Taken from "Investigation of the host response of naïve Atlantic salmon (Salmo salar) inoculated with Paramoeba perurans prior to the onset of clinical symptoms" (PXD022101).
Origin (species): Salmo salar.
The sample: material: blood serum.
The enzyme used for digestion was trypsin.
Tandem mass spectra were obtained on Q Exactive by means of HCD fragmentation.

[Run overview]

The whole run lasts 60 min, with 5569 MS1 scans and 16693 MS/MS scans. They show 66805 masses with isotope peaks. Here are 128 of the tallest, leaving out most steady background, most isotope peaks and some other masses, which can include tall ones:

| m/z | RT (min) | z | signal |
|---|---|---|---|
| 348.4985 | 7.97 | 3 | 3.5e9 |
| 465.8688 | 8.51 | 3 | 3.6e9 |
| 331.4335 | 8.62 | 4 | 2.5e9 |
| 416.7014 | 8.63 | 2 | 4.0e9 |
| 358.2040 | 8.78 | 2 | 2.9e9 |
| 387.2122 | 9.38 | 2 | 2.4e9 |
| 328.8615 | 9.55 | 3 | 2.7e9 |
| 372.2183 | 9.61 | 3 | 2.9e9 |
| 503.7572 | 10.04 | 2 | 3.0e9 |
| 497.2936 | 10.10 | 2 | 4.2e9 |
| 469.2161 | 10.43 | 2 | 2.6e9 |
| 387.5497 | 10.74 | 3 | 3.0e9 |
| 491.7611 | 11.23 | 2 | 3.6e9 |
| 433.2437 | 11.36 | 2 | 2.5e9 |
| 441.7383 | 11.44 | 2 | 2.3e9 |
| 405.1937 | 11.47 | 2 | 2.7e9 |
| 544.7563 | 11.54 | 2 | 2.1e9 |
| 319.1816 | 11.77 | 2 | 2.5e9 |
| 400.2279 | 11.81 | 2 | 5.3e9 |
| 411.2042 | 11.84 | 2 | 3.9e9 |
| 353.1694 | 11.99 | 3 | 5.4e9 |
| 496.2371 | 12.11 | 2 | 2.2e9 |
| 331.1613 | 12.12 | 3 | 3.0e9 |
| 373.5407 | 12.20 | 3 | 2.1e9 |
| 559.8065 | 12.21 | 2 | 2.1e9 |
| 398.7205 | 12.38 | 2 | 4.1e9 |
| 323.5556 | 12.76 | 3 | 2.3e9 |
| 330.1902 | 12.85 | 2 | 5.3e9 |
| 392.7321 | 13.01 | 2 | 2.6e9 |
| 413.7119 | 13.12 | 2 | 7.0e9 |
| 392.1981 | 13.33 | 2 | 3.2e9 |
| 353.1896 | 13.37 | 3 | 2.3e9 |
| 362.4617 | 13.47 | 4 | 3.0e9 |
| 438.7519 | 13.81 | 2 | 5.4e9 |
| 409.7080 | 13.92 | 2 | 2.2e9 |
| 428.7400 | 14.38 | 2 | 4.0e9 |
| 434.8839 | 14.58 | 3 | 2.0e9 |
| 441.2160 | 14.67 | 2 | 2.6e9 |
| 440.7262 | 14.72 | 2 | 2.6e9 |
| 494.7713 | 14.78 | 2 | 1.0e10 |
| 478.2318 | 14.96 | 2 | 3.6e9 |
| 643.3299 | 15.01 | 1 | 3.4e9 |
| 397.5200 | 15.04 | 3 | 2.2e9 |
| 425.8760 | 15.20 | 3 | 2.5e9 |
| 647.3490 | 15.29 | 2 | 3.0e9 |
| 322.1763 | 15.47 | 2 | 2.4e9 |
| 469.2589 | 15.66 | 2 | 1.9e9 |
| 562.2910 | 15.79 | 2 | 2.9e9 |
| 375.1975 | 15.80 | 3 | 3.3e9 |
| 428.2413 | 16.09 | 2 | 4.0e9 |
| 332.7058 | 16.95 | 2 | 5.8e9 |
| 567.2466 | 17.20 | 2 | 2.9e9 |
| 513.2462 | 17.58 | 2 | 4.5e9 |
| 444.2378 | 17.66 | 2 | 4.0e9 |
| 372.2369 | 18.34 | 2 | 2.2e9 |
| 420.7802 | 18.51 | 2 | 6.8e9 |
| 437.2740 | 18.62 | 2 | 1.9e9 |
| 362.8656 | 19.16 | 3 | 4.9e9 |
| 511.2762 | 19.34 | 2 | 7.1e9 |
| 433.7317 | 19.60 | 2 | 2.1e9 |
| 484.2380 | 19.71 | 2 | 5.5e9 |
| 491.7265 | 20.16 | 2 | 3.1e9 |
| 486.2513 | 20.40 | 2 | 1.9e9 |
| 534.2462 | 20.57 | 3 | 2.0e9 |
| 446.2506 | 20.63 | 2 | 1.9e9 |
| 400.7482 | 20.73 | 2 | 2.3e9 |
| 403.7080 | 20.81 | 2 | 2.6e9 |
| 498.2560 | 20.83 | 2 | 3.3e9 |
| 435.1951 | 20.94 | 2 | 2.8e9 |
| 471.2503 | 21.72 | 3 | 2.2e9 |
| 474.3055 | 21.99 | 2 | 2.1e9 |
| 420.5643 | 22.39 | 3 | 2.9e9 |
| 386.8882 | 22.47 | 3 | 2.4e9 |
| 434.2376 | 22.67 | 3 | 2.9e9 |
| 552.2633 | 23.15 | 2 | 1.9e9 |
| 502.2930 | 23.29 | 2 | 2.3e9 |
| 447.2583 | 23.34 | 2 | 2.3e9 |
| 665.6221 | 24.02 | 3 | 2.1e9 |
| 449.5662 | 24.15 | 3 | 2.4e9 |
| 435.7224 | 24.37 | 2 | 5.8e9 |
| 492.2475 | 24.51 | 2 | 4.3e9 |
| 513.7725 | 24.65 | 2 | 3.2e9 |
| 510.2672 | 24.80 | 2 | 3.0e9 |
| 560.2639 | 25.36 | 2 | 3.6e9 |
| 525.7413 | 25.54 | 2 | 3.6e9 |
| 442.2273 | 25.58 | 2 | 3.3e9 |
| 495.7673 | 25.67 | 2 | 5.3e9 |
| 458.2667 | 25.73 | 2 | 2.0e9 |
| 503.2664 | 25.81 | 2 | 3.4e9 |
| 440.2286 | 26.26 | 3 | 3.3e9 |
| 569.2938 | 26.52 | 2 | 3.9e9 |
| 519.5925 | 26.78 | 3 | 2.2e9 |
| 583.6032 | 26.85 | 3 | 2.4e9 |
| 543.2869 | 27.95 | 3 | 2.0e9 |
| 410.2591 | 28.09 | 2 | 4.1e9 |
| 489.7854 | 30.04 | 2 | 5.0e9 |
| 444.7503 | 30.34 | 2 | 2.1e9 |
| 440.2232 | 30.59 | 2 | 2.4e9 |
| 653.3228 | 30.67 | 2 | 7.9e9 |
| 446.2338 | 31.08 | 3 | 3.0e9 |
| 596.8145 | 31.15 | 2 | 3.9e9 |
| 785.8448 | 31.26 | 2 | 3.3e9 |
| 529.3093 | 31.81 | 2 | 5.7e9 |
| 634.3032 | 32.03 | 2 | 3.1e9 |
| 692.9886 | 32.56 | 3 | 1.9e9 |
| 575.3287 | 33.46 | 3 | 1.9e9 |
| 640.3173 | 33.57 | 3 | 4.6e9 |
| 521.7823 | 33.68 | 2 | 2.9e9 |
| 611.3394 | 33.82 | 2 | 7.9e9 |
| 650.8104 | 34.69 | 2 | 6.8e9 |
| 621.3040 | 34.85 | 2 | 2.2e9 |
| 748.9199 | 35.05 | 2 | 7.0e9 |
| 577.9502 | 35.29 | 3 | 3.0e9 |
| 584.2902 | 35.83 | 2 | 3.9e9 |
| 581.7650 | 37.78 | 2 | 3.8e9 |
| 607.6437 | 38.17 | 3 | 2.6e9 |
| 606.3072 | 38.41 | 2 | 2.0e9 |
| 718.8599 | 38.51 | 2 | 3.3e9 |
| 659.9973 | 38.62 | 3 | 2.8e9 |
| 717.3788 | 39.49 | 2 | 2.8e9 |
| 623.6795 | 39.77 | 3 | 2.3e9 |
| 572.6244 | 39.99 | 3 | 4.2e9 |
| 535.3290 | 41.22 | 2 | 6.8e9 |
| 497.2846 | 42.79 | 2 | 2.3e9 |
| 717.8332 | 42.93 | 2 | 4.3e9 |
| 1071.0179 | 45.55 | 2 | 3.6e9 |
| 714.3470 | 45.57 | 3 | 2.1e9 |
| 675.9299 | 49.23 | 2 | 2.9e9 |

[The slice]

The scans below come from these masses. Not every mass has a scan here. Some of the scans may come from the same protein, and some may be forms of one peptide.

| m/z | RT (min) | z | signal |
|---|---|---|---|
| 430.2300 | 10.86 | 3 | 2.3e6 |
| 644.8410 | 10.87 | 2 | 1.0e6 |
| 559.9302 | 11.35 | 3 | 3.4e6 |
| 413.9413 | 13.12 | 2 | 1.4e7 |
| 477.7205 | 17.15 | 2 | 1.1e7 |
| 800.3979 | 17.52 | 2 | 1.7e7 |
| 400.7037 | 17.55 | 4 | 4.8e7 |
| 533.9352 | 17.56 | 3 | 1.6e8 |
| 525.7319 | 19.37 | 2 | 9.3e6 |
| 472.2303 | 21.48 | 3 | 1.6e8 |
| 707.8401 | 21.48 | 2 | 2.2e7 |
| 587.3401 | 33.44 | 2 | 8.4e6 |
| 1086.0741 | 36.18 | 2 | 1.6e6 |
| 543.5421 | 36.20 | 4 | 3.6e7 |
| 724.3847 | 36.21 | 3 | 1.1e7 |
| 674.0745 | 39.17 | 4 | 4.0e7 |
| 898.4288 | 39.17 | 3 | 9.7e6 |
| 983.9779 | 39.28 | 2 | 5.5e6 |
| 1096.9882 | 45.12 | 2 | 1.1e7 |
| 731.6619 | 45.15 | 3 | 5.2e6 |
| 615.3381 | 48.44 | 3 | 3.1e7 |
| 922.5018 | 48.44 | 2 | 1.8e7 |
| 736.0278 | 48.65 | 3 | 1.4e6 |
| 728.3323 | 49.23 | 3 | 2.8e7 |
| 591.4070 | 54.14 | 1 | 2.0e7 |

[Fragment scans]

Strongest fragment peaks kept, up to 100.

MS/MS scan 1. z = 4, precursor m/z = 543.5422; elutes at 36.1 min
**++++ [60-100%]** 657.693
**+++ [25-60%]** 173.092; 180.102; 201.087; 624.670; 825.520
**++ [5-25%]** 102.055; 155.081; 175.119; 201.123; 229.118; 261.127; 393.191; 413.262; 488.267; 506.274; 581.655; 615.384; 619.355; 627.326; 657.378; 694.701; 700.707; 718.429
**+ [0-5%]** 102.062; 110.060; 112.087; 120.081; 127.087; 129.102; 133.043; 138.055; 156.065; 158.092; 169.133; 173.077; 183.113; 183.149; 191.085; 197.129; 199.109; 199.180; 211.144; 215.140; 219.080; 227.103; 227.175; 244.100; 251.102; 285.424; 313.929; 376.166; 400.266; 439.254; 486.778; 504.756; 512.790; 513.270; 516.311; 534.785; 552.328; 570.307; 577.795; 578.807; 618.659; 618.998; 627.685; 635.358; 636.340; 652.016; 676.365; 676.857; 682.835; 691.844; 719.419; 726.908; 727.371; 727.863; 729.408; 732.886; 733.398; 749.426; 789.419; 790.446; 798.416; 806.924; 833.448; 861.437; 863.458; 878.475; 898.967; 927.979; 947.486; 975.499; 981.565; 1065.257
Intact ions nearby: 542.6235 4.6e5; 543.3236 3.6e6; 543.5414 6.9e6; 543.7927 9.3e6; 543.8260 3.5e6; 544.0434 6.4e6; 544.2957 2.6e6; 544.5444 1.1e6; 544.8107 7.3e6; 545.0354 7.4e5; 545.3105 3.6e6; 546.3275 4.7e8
Identified fragments: 175.119 y1, 393.191 y3, 506.274 y4, 619.355 y5, 718.429 y6, 833.448 y7, 657.378 y11++, 581.655 y14+++, 624.670 y15+++, 657.693 y16+++, 700.707 y17+++, 201.087 b2, 534.785 b9++, 727.371 b12++, 158.092 y1-NH3, 376.166 y3-NH3, 488.267 y4-H2O, 726.908 y12-NH3++, 806.924 y13-NH3++, 863.458 y14-NH3++, 927.979 y15-NH3++, 173.092 a2, 183.113 internal-IS-H2O, 183.149 internal-PL-CO, 191.085 internal-SM-CO, 199.180 internal-LI-CO, 201.123 internal-IS, 211.144 internal-PL, 219.080 internal-SM, 227.175 internal-LI, 229.118 internal-EV, 102.055 imm(E), 112.087 imm(R-NH3), 133.043 imm(C(cam))
Best candidate: AEVELC(+57.02)RPLRNDVLISMR
ID confidence: firm
Next best: none

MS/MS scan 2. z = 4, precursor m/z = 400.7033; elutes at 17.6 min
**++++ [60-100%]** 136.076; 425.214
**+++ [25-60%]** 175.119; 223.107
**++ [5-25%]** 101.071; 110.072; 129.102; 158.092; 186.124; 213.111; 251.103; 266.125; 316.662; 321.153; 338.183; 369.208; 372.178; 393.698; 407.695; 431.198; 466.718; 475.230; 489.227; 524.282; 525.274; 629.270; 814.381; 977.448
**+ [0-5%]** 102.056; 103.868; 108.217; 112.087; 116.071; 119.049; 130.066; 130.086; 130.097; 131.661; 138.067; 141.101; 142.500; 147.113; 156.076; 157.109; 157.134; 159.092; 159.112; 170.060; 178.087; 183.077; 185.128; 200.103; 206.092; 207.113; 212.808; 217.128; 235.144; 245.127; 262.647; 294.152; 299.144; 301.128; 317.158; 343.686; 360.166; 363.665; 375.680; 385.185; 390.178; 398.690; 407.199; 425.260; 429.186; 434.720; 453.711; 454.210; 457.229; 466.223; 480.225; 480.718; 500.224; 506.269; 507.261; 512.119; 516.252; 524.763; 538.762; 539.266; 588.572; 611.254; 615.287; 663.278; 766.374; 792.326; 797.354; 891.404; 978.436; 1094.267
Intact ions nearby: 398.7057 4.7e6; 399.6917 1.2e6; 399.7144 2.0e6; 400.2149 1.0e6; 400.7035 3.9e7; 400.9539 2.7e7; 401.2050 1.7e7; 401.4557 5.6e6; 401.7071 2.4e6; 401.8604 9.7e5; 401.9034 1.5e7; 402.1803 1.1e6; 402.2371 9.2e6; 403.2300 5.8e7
Identified fragments: 175.119 y1, 338.183 y2, 425.214 y3, 213.111 y3++, 524.282 y4, 262.647 y4++, 186.124 b2, 615.287 b5, 372.178 b6++, 814.381 b7, 407.695 b7++, 977.448 b8, 489.227 b8++, 538.762 b9++, 157.109 y1-H2O, 158.092 y1-NH3, 321.153 y2-NH3, 407.199 y3-H2O, 506.269 y4-H2O, 507.261 y4-NH3, 299.144 b5-H2O++, 363.665 b6-NH3++, 797.354 b7-NH3, 398.690 b7-H2O++, 480.225 b8-H2O++, 480.718 b8-NH3++, 200.103 internal-QA, 223.107 internal-SY-CO, 251.103 internal-SY, 266.125 internal-HQ, 301.128 internal-YH, 429.186 internal-YHQ, 500.224 internal-YHQA, 101.071 imm(Q), 102.056 imm(E), 110.072 imm(H), 112.087 imm(R-NH3), 136.076 imm(Y), 539.266 b9++ isotope
Best candidate: GKEYHQAYVVSYR
ID confidence: firm
Next best: none

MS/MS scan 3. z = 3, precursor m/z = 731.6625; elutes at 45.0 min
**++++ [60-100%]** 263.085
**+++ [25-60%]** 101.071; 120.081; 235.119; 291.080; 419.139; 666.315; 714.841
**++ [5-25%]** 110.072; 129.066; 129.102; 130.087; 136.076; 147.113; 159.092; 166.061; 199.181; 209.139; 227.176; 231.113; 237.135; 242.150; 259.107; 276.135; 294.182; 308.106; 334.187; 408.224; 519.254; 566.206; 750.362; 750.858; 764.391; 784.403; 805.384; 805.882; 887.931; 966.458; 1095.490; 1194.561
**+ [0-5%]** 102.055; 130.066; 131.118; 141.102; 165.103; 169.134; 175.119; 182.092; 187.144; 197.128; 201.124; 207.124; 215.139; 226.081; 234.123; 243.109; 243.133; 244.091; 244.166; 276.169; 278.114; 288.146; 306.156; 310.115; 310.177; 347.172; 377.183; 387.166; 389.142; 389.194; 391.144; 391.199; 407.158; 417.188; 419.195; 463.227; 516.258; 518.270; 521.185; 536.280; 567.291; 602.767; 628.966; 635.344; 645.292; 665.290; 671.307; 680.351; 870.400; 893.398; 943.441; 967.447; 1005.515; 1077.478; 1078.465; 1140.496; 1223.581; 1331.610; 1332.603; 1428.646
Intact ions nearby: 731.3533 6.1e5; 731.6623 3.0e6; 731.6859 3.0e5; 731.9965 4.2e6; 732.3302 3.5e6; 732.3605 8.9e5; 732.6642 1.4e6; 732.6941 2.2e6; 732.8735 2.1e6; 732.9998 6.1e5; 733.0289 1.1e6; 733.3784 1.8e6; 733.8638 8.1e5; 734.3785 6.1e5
Identified fragments: 147.113 y1, 294.182 y2, 408.224 y3, 536.280 y4, 635.344 y5, 764.391 y6, 966.458 y8, 1095.490 y9, 1194.561 y10, 1331.610 y11, 666.315 y11++, 714.841 y12++, 750.362 y13++, 887.931 y15++, 943.441 y16++, 308.106 b2, 419.139 b3, 566.206 b4, 129.102 y1-H2O, 130.087 y1-NH3, 276.169 y2-H2O, 391.199 y3-NH3, 518.270 y4-H2O, 519.254 y4-NH3, 1077.478 y9-H2O, 1078.465 y9-NH3, 805.384 y14-H2O++, 805.882 y14-NH3++, 391.144 a3, 207.124 internal-PH-CO, 209.139 internal-HV-CO, 231.113 internal-FQ(-17.03)-CO, 235.119 internal-PH, 237.135 internal-HV, 243.109 internal-QN, 259.107 internal-FQ(-17.03), 276.135 internal-FQ, 306.156 internal-APH, 334.187 internal-PHV, 347.172 internal-FQA, 387.166 internal-Q(-17.03)FQ, 463.227 internal-PHVE, 665.290 internal-PHVESD, 101.071 imm(Q), 102.055 imm(E), 110.072 imm(H), 120.081 imm(F), 750.858 y13++ isotope, 1332.603 y11 isotope
Best candidate: C(+57.02)FQ(-17.03)FQAPHVESDEVQNFK
ID confidence: fair
Next best: none

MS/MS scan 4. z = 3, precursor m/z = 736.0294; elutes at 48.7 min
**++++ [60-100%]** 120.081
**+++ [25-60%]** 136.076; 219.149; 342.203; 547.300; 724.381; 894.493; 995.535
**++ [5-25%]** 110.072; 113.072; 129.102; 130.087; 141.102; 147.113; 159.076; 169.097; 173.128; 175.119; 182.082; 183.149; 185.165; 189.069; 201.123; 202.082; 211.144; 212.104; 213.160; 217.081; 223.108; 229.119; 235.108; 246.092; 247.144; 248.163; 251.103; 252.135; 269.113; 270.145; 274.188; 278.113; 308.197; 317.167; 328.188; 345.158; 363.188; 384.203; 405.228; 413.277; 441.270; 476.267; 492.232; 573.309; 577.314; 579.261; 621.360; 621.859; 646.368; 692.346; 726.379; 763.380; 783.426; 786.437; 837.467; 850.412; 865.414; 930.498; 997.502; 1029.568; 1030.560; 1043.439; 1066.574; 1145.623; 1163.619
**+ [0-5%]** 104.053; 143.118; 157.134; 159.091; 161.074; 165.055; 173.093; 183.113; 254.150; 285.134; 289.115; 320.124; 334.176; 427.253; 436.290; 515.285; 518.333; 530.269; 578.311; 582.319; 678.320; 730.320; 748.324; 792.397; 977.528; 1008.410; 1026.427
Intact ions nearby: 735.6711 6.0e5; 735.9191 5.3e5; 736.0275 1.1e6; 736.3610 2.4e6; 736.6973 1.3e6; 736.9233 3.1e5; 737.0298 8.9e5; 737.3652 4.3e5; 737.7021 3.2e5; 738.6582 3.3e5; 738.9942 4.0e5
Identified fragments: 175.119 y1, 274.188 y2, 405.228 y3, 476.267 y4, 577.314 y5, 724.381 y6, 837.467 y7, 894.493 y8, 995.535 y9, 1066.574 y10, 1163.619 y11, 582.319 y11++, 247.144 b2, 334.176 b3, 1043.439 b10, 977.528 y9-H2O, 1145.623 y11-H2O, 573.309 y11-H2O++, 748.324 b8-H2O, 1026.427 b10-NH3, 219.149 a2, 141.102 internal-PA-CO, 159.076 internal-TG, 169.097 internal-PA, 173.093 internal-AT, 202.082 internal-SN, 212.104 internal-NP, 223.108 internal-SY-CO, 235.108 internal-FS, 251.103 internal-SY, 252.135 internal-PAT-H2O, 270.145 internal-PAT, 278.113 internal-YN, 289.115 internal-SNS, 104.053 imm(M), 120.081 imm(F), 136.076 imm(Y)
Best candidate: VFSNSGSSYNPATGIFTAMVR
ID confidence: good
Next best: none

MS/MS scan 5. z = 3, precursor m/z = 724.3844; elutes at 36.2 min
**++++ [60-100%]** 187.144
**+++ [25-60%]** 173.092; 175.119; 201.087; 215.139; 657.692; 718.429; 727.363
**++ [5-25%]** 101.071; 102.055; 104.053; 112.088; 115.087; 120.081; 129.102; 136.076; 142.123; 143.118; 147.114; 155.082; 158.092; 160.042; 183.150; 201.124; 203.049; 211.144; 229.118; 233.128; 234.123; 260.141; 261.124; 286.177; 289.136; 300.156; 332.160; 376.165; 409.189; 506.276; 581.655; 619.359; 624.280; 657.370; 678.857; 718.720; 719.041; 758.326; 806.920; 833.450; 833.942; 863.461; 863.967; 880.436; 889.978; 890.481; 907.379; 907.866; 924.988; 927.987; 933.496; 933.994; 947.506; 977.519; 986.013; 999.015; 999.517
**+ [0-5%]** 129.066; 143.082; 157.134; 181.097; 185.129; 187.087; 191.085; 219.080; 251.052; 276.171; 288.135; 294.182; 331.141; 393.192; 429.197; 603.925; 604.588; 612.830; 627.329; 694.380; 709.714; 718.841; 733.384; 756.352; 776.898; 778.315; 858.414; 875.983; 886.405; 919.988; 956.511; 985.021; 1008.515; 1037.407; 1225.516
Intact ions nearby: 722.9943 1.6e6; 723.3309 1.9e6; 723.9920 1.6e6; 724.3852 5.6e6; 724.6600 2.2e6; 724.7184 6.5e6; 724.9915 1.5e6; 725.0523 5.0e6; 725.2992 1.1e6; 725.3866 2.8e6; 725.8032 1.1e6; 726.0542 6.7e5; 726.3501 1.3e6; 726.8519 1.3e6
The same neutral mass as scan 1, in a different charge state and at about the same time. Recurring here: that scan's y1, y3, y4, y5, y6, y7, y11++ and y16+++.
Identified fragments: 175.119 y1, 393.192 y3, 506.276 y4, 619.359 y5, 718.429 y6, 833.450 y7, 947.506 y8, 657.370 y11++, 657.692 y16+++, 201.087 b2, 300.156 b3, 429.197 b4, 858.414 b7, 612.830 b10++, 727.363 b12++, 776.898 b13++, 889.978 b15++, 933.496 b16++, 999.015 b17++, 158.092 y1-NH3, 289.136 y2-NH3, 376.165 y3-NH3, 806.920 y13-NH3++, 863.461 y14-NH3++, 927.987 y15-NH3++, 977.519 y16-NH3++, 924.988 b16-NH3++, 173.092 a2, 102.055 imm(E), 104.053 imm(M), 112.088 imm(R-NH3), 863.967 y14-NH3++ isotope, 890.481 b15++ isotope, 933.994 b16++ isotope, 999.517 b17++ isotope
Best candidate: AEVELC(+57.02)RPLRNDVLISMR
ID confidence: firm
Next best: none

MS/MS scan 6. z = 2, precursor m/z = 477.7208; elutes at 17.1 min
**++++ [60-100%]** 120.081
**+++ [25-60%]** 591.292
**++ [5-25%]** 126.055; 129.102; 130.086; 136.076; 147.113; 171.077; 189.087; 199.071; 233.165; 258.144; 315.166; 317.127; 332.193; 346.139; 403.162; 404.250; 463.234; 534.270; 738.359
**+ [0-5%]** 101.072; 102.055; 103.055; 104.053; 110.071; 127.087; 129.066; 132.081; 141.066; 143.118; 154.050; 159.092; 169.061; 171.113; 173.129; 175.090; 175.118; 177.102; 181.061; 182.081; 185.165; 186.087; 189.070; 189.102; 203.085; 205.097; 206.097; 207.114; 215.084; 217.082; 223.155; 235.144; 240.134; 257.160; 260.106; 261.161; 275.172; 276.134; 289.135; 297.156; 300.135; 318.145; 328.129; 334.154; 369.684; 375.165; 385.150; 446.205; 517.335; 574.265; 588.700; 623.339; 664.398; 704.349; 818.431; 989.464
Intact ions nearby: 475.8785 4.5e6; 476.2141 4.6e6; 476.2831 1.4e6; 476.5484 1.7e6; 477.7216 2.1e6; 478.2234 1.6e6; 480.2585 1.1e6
Identified fragments: 147.113 y1, 275.172 y2, 332.193 y3, 463.234 y4, 534.270 y5, 591.292 y6, 738.359 y7, 369.684 y7++, 217.082 b2, 129.102 y1-H2O, 130.086 y1-NH3, 257.160 y2-H2O, 258.144 y2-NH3, 315.166 y3-NH3, 446.205 y4-NH3, 574.265 y6-NH3, 199.071 b2-H2O, 346.139 b3-H2O, 403.162 b4-H2O, 102.055 a1, 189.087 a2, 129.066 internal-GA, 175.090 internal-AM-CO, 177.102 internal-FG-CO, 186.087 internal-GQ, 189.070 internal-MG, 203.085 internal-AM, 205.097 internal-FG, 260.106 internal-GAM, 276.134 internal-FGA, 317.127 internal-MGQ, 101.072 imm(Q), 104.053 imm(M), 120.081 imm(F)
Best candidate: ESFGAMGQK
ID confidence: firm
Next best: none

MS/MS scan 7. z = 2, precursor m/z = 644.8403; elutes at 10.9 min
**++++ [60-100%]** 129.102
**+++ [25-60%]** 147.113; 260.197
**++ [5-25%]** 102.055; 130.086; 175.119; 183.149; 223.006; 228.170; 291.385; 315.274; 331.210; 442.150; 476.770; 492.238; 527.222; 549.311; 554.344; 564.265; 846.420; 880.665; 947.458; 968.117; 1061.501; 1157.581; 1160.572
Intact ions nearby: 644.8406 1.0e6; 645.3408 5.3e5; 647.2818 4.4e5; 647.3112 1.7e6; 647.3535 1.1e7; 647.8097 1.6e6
Identified fragments: 147.113 y1, 260.197 y2, 846.420 y7, 947.458 y8, 1061.501 y9, 1160.572 y10, 228.170 b2, 129.102 y1-H2O, 130.086 y1-NH3, 102.055 imm(E)
Best candidate: KVNTAQEEELK
ID confidence: firm
Next best: none

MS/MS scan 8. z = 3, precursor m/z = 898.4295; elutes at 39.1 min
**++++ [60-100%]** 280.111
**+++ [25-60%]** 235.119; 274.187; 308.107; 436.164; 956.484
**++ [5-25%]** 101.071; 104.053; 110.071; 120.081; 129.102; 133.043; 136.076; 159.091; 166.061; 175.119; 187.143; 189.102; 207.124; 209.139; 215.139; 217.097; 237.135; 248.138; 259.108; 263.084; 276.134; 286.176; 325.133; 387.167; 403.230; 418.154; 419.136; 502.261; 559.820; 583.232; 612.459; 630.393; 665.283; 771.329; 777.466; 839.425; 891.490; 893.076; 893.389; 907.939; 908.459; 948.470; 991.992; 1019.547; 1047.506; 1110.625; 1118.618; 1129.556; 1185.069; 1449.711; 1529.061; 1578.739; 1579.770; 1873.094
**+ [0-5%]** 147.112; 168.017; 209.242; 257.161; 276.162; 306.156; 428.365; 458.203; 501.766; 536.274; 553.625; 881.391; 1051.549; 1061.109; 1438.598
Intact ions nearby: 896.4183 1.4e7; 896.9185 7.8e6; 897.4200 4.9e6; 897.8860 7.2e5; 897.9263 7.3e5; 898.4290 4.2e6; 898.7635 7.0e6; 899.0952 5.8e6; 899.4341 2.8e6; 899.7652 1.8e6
Identified fragments: 175.119 y1, 274.187 y2, 403.230 y3, 630.393 y5, 777.466 y6, 891.490 y7, 1019.547 y8, 1118.618 y9, 559.820 y9++, 1449.711 y12, 839.425 y14++, 907.939 y15++, 956.484 y16++, 991.992 y17++, 1129.556 y19++, 308.107 b2, 436.164 b3, 583.232 b4, 257.161 y2-NH3, 501.766 y8-NH3++, 1047.506 y18-NH3++, 1185.069 y20-NH3++, 418.154 b3-H2O, 419.136 b3-NH3, 893.389 b15-NH3++, 133.043 a1, 280.111 a2, 207.124 internal-PH-CO, 209.139 internal-HV-CO, 235.119 internal-PH, 237.135 internal-HV, 248.138 internal-FQ-CO, 276.134 internal-FQ, 306.156 internal-APH, 101.071 imm(Q), 110.071 imm(H), 120.081 imm(F)
Best candidate: C(+57.02)FQFQAPHVESDEVQNFKVEVR
ID confidence: firm
Next best: none

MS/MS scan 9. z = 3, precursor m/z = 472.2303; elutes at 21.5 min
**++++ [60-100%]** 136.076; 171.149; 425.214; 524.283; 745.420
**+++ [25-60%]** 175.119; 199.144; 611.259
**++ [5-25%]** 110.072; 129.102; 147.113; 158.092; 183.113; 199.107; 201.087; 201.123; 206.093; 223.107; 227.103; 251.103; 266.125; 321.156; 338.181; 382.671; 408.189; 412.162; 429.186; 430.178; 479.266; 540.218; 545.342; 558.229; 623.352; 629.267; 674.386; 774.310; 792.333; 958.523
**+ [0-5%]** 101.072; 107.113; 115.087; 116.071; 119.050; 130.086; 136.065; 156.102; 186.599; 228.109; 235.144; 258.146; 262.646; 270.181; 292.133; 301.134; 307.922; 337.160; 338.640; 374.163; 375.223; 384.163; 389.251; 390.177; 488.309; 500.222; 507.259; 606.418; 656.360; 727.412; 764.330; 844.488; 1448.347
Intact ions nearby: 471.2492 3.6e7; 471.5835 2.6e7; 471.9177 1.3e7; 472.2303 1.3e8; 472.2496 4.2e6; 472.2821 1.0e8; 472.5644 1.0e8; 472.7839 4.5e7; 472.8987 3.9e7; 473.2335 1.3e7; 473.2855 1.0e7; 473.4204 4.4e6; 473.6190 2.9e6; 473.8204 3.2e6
Relative to scan 2, the neutral mass is about 185.12 Da lighter. The peaks in common include that scan's y1, y2, y3, y4 and y4++. Moved by the same mass: scan 2's b5 to 430.178 (b3 here), b7 to 629.267 (b5 here), b8 to 792.333 (b6 here).
Identified fragments: 175.119 y1, 338.181 y2, 425.214 y3, 524.283 y4, 262.646 y4++, 623.352 y5, 430.178 b3, 558.229 b4, 629.267 b5, 792.333 b6, 158.092 y1-NH3, 321.156 y2-NH3, 408.189 y3-NH3, 507.259 y4-NH3, 412.162 b3-H2O, 540.218 b4-H2O, 611.259 b5-H2O, 223.107 internal-SY-CO, 251.103 internal-SY, 266.125 internal-HQ, 337.160 internal-HQA, 429.186 internal-YHQ, 500.222 internal-YHQA, 101.072 imm(Q), 110.072 imm(H), 136.076 imm(Y)
Best candidate: EYHQAYVVSYR
ID confidence: firm
Next best: none
Apparently also in the isolation window: VVAEGVLTR, charge 2, m/z 472.28; its peaks: 199.144 b2, 270.181 b3, 389.251 y3, 545.342 y5, 674.386 y6, 745.420 y7, 844.488 y8

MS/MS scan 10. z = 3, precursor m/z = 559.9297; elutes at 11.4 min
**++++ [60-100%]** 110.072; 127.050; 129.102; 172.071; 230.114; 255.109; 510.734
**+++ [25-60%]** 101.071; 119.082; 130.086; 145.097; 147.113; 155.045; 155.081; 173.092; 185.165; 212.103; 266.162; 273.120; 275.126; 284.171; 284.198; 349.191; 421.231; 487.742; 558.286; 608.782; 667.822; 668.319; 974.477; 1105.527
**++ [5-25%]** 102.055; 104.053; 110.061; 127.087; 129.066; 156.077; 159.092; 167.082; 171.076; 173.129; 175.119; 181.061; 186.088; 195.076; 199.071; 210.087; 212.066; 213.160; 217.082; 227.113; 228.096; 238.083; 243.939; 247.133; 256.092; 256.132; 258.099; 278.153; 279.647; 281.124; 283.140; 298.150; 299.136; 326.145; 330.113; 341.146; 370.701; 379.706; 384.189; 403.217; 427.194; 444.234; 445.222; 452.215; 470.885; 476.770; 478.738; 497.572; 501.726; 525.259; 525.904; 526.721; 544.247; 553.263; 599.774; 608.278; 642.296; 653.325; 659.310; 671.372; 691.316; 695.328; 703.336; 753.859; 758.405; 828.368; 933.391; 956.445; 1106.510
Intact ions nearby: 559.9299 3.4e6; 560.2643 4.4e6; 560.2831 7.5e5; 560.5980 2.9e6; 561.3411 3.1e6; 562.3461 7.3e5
Identified fragments: 147.113 y1, 284.171 y2, 421.231 y3, 558.286 y4, 279.647 y4++, 671.372 y5, 758.405 y6, 379.706 y6++, 444.234 y7++, 974.477 y8, 487.742 y8++, 1105.527 y9, 553.263 y9++, 667.822 y11++, 703.336 y12++, 753.859 y13++, 172.071 b2, 273.120 b3, 129.102 y1-H2O, 130.086 y1-NH3, 266.162 y2-H2O, 403.217 y3-H2O, 370.701 y6-H2O++, 478.738 y8-H2O++, 608.278 y10-H2O++, 608.782 y10-NH3++, 659.310 y11-NH3++, 155.045 b2-NH3, 255.109 b3-H2O, 256.092 b3-NH3, 326.145 b4-H2O, 427.194 b5-H2O, 145.097 internal-TA-CO, 155.081 internal-TA-H2O, 173.092 internal-TA, 199.071 internal-SE-H2O, 212.103 internal-TQ-H2O, 217.082 internal-SE, 230.114 internal-TQ, 275.126 internal-HH, 101.071 imm(Q), 102.055 imm(E), 104.053 imm(M), 110.072 imm(H), 668.319 y11++ isotope
Best candidate: GNTATQMSESLHHHK
ID confidence: firm
Next best: none

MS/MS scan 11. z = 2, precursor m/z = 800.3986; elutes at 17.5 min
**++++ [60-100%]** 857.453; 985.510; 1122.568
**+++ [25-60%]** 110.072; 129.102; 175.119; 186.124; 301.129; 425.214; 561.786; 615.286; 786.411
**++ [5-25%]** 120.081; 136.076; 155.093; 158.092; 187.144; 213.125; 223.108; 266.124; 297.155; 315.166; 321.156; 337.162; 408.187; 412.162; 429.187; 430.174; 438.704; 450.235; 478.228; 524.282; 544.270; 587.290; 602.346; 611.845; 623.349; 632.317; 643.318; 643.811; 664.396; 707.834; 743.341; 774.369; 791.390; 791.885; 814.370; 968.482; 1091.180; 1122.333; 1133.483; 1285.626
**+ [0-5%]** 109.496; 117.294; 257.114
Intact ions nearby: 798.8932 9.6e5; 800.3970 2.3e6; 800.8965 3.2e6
The same neutral mass as scan 2, at another charge and at about the same time. Recurring here: that scan's b2, b5, b7, y1, y3 and y4.
Identified fragments: 175.119 y1, 425.214 y3, 524.282 y4, 623.349 y5, 786.411 y6, 857.453 y7, 985.510 y8, 1122.568 y9, 561.786 y9++, 1285.626 y10, 643.318 y10++, 707.834 y11++, 186.124 b2, 315.166 b3, 478.228 b4, 615.286 b5, 743.341 b6, 814.370 b7, 158.092 y1-NH3, 321.156 y2-NH3, 408.187 y3-NH3, 968.482 y8-NH3, 297.155 b3-H2O, 450.235 a4, 587.290 a5, 791.390 parent-H2O++, 791.885 parent-NH3++, 266.124 internal-HQ, 301.129 internal-YH, 337.162 internal-HQA, 412.162 internal-EYH-H2O, 429.187 internal-YHQ, 430.174 internal-EYH, 110.072 imm(H), 136.076 imm(Y)
Best candidate: GKEYHQAYVVSYR
ID confidence: firm
Next best: none

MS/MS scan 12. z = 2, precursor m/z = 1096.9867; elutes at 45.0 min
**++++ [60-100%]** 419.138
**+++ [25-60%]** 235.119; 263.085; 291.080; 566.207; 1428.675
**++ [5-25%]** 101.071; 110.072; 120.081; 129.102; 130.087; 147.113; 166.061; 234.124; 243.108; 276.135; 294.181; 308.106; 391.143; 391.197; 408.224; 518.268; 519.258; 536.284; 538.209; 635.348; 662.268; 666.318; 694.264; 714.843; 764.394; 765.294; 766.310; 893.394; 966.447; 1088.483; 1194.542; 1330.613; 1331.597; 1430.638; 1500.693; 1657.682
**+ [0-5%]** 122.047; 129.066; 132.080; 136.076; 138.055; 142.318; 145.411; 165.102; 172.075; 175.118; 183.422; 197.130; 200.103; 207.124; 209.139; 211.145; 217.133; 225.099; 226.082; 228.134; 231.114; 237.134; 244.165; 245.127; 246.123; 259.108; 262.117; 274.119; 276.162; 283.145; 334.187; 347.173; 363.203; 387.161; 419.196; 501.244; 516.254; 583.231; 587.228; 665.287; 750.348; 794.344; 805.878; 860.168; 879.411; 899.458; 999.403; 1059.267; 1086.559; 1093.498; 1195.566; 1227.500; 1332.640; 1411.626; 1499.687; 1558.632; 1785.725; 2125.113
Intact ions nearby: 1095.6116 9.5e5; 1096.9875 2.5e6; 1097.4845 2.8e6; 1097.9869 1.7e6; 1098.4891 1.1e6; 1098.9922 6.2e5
Identified fragments: 147.113 y1, 294.181 y2, 408.224 y3, 536.284 y4, 635.348 y5, 764.394 y6, 879.411 y7, 966.447 y8, 1194.542 y10, 1331.597 y11, 666.318 y11++, 1428.675 y12, 714.843 y12++, 1499.687 y13, 750.348 y13++, 291.080 b2, 419.138 b3, 566.207 b4, 694.264 b5, 765.294 b6, 999.403 b8, 1558.632 b13, 1657.682 b14, 1785.725 b15, 893.394 b15++, 129.102 y1-H2O, 130.087 y1-NH3, 391.197 y3-NH3, 518.268 y4-H2O, 519.258 y4-NH3, 1411.626 y12-NH3, 805.878 y14-NH3++, 263.085 a2, 391.143 a3, 538.209 a4, 1088.483 parent-NH3++, 200.103 internal-QA, 207.124 internal-PH-CO, 209.139 internal-HV-CO, 228.134 internal-VQ, 234.124 internal-NF-CO, 235.119 internal-PH, 237.134 internal-HV, 243.108 internal-QN, 262.117 internal-NF, 276.135 internal-FQ, 334.187 internal-PHV, 347.173 internal-FQA, 665.287 internal-PHVESD, 101.071 imm(Q), 110.072 imm(H), 120.081 imm(F), 1500.693 y13 isotope
Best candidate: C(+39.99)FQFQAPHVESDEVQNFK
ID confidence: fair
Next best: none

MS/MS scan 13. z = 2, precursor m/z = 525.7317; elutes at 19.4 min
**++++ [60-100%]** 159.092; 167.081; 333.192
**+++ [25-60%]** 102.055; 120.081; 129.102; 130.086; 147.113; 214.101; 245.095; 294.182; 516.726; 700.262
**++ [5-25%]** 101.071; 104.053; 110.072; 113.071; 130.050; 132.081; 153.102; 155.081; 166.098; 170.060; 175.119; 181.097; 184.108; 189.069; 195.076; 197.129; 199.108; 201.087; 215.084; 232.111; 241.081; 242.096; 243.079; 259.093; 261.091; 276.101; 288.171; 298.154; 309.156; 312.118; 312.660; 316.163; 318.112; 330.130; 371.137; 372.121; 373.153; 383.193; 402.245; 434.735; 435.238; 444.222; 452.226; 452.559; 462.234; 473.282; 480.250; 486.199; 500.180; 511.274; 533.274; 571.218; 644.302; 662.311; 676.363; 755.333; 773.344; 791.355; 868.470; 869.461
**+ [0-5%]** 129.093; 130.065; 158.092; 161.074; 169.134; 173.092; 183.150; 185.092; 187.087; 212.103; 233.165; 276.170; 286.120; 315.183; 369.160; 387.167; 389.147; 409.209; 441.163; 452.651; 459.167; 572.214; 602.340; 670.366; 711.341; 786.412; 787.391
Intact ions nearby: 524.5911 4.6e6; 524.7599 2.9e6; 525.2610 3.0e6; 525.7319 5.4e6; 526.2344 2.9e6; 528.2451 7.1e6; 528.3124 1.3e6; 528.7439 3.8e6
Identified fragments: 147.113 y1, 333.192 y2, 462.234 y3, 533.274 y4, 662.311 y5, 791.355 y6, 389.147 b3, 129.102 y1-H2O, 130.086 y1-NH3, 315.183 y2-H2O, 316.163 y2-NH3, 444.222 y3-H2O, 644.302 y5-H2O, 773.344 y6-H2O, 242.096 b2-H2O, 243.079 b2-NH3, 371.137 b3-H2O, 372.121 b3-NH3, 500.180 b4-H2O, 571.218 b5-H2O, 700.262 b6-H2O, 101.071 a1, 232.111 a2, 516.726 parent-H2O++, 312.118 internal-EEA-H2O, 330.130 internal-EEA, 387.167 internal-AEW, 102.055 imm(E), 104.053 imm(M), 159.092 imm(W)
Best candidate: QMEEAEWK
ID confidence: firm
Next best: none

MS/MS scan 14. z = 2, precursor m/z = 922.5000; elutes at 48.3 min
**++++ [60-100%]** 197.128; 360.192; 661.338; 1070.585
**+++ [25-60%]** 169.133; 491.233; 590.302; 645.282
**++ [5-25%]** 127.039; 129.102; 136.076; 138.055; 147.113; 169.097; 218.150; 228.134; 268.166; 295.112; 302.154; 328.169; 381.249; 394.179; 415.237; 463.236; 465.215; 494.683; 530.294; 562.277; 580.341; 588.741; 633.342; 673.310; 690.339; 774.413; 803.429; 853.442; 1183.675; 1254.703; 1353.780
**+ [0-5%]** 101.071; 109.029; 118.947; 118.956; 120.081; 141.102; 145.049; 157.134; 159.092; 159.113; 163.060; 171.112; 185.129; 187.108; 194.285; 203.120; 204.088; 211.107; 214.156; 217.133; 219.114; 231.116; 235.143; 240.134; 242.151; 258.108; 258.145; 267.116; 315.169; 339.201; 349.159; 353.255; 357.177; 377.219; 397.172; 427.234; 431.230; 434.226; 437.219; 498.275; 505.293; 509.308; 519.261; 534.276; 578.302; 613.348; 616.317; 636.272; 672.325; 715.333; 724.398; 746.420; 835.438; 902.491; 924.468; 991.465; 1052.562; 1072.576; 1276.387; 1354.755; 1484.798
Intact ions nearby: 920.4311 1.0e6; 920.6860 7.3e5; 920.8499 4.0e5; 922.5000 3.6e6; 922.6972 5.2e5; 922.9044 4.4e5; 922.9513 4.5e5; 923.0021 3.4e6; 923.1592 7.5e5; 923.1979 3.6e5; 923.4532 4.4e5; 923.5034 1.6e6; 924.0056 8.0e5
Identified fragments: 147.113 y1, 218.150 y2, 434.226 y4, 562.277 y6, 690.339 y7, 803.429 y8, 902.491 y9, 1070.585 y11, 1183.675 y12, 1254.703 y13, 1484.798 y15, 197.128 b2, 360.192 b3, 491.233 b4, 590.302 b5, 661.338 b6, 774.413 b7, 1353.780 b13, 129.102 y1-H2O, 672.325 y7-H2O, 673.310 y7-NH3, 1052.562 y11-H2O, 169.133 a2, 463.236 a4, 633.342 a6, 141.102 internal-PA-CO, 157.134 internal-AI-CO, 169.097 internal-PA, 171.112 internal-VA, 185.129 internal-AI, 203.120 internal-MV-CO, 214.156 internal-IQ-CO, 231.116 internal-MV, 242.151 internal-IQ, 267.116 internal-YM-CO, 268.166 internal-PAV, 295.112 internal-YM, 302.154 internal-MVA, 381.249 internal-VAIP, 394.179 internal-VYM, 415.237 internal-MVAI, 465.215 internal-YMVA, 509.308 internal-PAVIQ, 580.341 internal-PAVIQA, 101.071 imm(Q), 136.076 imm(Y)
Best candidate: PVYMVAIPAVIQAGSEAK
ID confidence: firm
Next best: none

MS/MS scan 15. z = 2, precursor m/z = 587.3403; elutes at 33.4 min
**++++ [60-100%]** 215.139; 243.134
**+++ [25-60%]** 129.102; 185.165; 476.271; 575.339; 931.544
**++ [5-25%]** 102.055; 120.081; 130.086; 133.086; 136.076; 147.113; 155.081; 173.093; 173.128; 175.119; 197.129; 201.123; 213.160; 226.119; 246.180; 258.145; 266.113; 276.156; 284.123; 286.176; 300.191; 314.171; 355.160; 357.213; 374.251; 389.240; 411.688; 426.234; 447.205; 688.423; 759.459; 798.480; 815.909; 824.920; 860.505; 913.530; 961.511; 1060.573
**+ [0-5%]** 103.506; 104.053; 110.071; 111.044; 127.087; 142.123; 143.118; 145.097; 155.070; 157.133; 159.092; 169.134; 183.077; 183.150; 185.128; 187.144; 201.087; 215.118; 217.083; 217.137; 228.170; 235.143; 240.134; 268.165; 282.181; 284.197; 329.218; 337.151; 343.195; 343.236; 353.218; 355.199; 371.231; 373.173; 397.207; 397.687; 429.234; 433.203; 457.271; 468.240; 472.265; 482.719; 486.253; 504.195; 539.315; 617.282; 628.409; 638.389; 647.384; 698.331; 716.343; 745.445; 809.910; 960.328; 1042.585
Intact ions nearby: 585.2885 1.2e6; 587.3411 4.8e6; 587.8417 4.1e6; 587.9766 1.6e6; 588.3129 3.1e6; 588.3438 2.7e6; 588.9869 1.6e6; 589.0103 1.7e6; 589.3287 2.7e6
Identified fragments: 147.113 y1, 276.156 y2, 389.240 y3, 476.271 y4, 575.339 y5, 688.423 y6, 759.459 y7, 860.505 y8, 931.544 y9, 243.134 b2, 314.171 b3, 486.253 b5, 129.102 y1-H2O, 130.086 y1-NH3, 258.145 y2-H2O, 371.231 y3-H2O, 913.530 y9-H2O, 457.271 y9-H2O++, 1042.585 y10-H2O, 397.207 b4-H2O, 468.240 b5-H2O, 215.139 a2, 286.176 a3, 145.097 internal-AT-CO, 155.081 internal-AT-H2O, 157.133 internal-AI-CO, 173.093 internal-AT, 173.128 internal-SL-CO, 183.077 internal-EA-H2O, 185.128 internal-AI, 201.087 internal-EA, 201.123 internal-SL, 284.197 internal-AIV, 357.213 internal-ATAI, 373.173 internal-EATA, 102.055 imm(E)
Best candidate: LEATAIVSLEK
ID confidence: firm
Next best: none
Apparently also in the isolation window: LVSESAELVKV, charge 2, m/z 587.34; its peaks: 213.160 b2, 246.180 y2, 300.191 b3, 429.234 b4, 716.343 b7, 745.445 y7

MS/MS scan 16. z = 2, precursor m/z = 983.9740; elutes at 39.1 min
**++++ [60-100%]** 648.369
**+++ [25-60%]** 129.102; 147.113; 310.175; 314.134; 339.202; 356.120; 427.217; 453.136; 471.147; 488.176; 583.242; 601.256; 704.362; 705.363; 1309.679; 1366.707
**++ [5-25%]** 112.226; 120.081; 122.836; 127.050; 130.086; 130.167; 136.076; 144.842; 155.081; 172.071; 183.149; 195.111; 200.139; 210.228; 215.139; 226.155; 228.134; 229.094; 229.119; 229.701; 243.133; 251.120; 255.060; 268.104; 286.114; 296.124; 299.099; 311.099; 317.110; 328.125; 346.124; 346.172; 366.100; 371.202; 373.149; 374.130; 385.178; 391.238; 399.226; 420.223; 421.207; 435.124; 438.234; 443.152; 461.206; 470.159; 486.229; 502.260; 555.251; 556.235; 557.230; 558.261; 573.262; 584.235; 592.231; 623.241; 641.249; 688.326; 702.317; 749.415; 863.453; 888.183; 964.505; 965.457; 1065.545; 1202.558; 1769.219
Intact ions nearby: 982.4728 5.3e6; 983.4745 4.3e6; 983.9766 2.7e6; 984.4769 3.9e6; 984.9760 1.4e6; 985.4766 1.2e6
Identified fragments: 147.113 y1, 310.175 y2, 438.234 y3, 648.369 y5, 749.415 y6, 863.453 y7, 964.505 y8, 1065.545 y9, 1309.679 y11, 1366.707 y12, 317.110 b4, 374.130 b5, 488.176 b6, 601.256 b7, 129.102 y1-H2O, 130.086 y1-NH3, 420.223 y3-H2O, 421.207 y3-NH3, 299.099 b4-H2O, 356.120 b5-H2O, 470.159 b6-H2O, 471.147 b6-NH3, 583.242 b7-H2O, 584.235 b7-NH3, 641.249 b8-NH3, 573.262 a7, 155.081 internal-GP, 172.071 internal-GN, 200.139 internal-NI-CO, 228.134 internal-NI, 229.094 internal-GGN, 286.114 internal-GGGN, 339.202 internal-PLQ, 120.081 imm(F), 136.076 imm(Y)
Best candidate: DSGGGNIGPFTTNTPLQYK
ID confidence: firm
Next best: none

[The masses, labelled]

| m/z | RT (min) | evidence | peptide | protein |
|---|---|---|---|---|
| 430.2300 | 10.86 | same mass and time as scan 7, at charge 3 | KVNTAQEEELK | Complement C1q-like protein 2 (A0A1S3KZ01) |
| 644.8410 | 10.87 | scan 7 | KVNTAQEEELK | Complement C1q-like protein 2 (A0A1S3KZ01) |
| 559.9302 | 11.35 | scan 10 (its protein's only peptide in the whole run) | GNTATQMSESLHHHK | ILEU (rests on one peptide) |
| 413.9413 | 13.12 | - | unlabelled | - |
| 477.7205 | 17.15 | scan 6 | ESFGAMGQK | Complement C1q-like protein 2 (A0A1S3KZ01) |
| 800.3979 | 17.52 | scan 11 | GKEYHQAYVVSYR | a variant or close relative of Alpha-2-macroglobulin isoform X2 (A0ABM3FAW6) |
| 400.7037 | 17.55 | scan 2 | GKEYHQAYVVSYR | a variant or close relative of Alpha-2-macroglobulin isoform X2 (A0ABM3FAW6) |
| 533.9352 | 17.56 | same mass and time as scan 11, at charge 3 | GKEYHQAYVVSYR | a variant or close relative of Alpha-2-macroglobulin isoform X2 (A0ABM3FAW6) |
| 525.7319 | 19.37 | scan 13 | QMEEAEWK | HG2A |
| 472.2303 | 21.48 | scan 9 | EYHQAYVVSYR | a variant or close relative of Alpha-2-macroglobulin isoform X2 (A0ABM3FAW6) |
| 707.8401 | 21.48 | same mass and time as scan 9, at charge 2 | EYHQAYVVSYR | a variant or close relative of Alpha-2-macroglobulin isoform X2 (A0ABM3FAW6) |
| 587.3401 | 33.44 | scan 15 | LEATAIVSLEK | HG2A |
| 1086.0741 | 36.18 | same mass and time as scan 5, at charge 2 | AEVELC(+57.02)RPLRNDVLISMR | Alpha-2-macroglobulin isoform X2 (A0ABM3FAW6) |
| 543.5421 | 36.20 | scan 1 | AEVELC(+57.02)RPLRNDVLISMR | Alpha-2-macroglobulin isoform X2 (A0ABM3FAW6) |
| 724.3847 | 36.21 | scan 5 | AEVELC(+57.02)RPLRNDVLISMR | Alpha-2-macroglobulin isoform X2 (A0ABM3FAW6) |
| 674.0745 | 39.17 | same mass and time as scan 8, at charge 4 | C(+57.02)FQFQAPHVESDEVQNFKVEVR | Alpha-2-macroglobulin isoform X2 (A0ABM3FAW6) |
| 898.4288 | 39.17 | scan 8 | C(+57.02)FQFQAPHVESDEVQNFKVEVR | Alpha-2-macroglobulin isoform X2 (A0ABM3FAW6) |
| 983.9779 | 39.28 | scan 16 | DSGGGNIGPFTTNTPLQYK | Complement C1q-like protein 2 (A0A1S3KZ01) |
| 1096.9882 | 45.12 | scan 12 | C(+39.99)FQFQAPHVESDEVQNFK (uncertain) | Alpha-2-macroglobulin isoform X2 (A0ABM3FAW6), if the peptide is right |
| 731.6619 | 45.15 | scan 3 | C(+57.02)FQ(-17.03)FQAPHVESDEVQNFK (uncertain) | Alpha-2-macroglobulin isoform X2 (A0ABM3FAW6), if the peptide is right |
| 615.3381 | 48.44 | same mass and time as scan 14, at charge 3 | PVYMVAIPAVIQAGSEAK | Alpha-2-macroglobulin isoform X2 (A0ABM3FAW6) |
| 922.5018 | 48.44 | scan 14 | PVYMVAIPAVIQAGSEAK | Alpha-2-macroglobulin isoform X2 (A0ABM3FAW6) |
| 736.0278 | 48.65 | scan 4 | VFSNSGSSYNPATGIFTAMVR | Complement C1q-like protein 2 (A0A1S3KZ01) |
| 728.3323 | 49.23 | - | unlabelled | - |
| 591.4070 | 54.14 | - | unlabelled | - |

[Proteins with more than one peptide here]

- Scans 1, 2, 5, 8, 9, 11 and 14: 5 peptides of Alpha-2-macroglobulin isoform X2 (LOC106612536, A0ABM3FAW6) or of its close relatives. Scans 3 and 12 may belong here too.
- Scans 4, 6, 7 and 16: 4 peptides of Complement C1q-like protein 2 (LOC106563105, A0A1S3KZ01). These scans cover residues 69-77, 97-107, 127-145 and 147-167 of its 255 residues.
- Scans 13 and 15: 2 peptides of H-2 class II histocompatibility antigen gamma chain (HG2A, B5X6G6). These scans cover residues 117-127 and 155-162 of its 274 residues.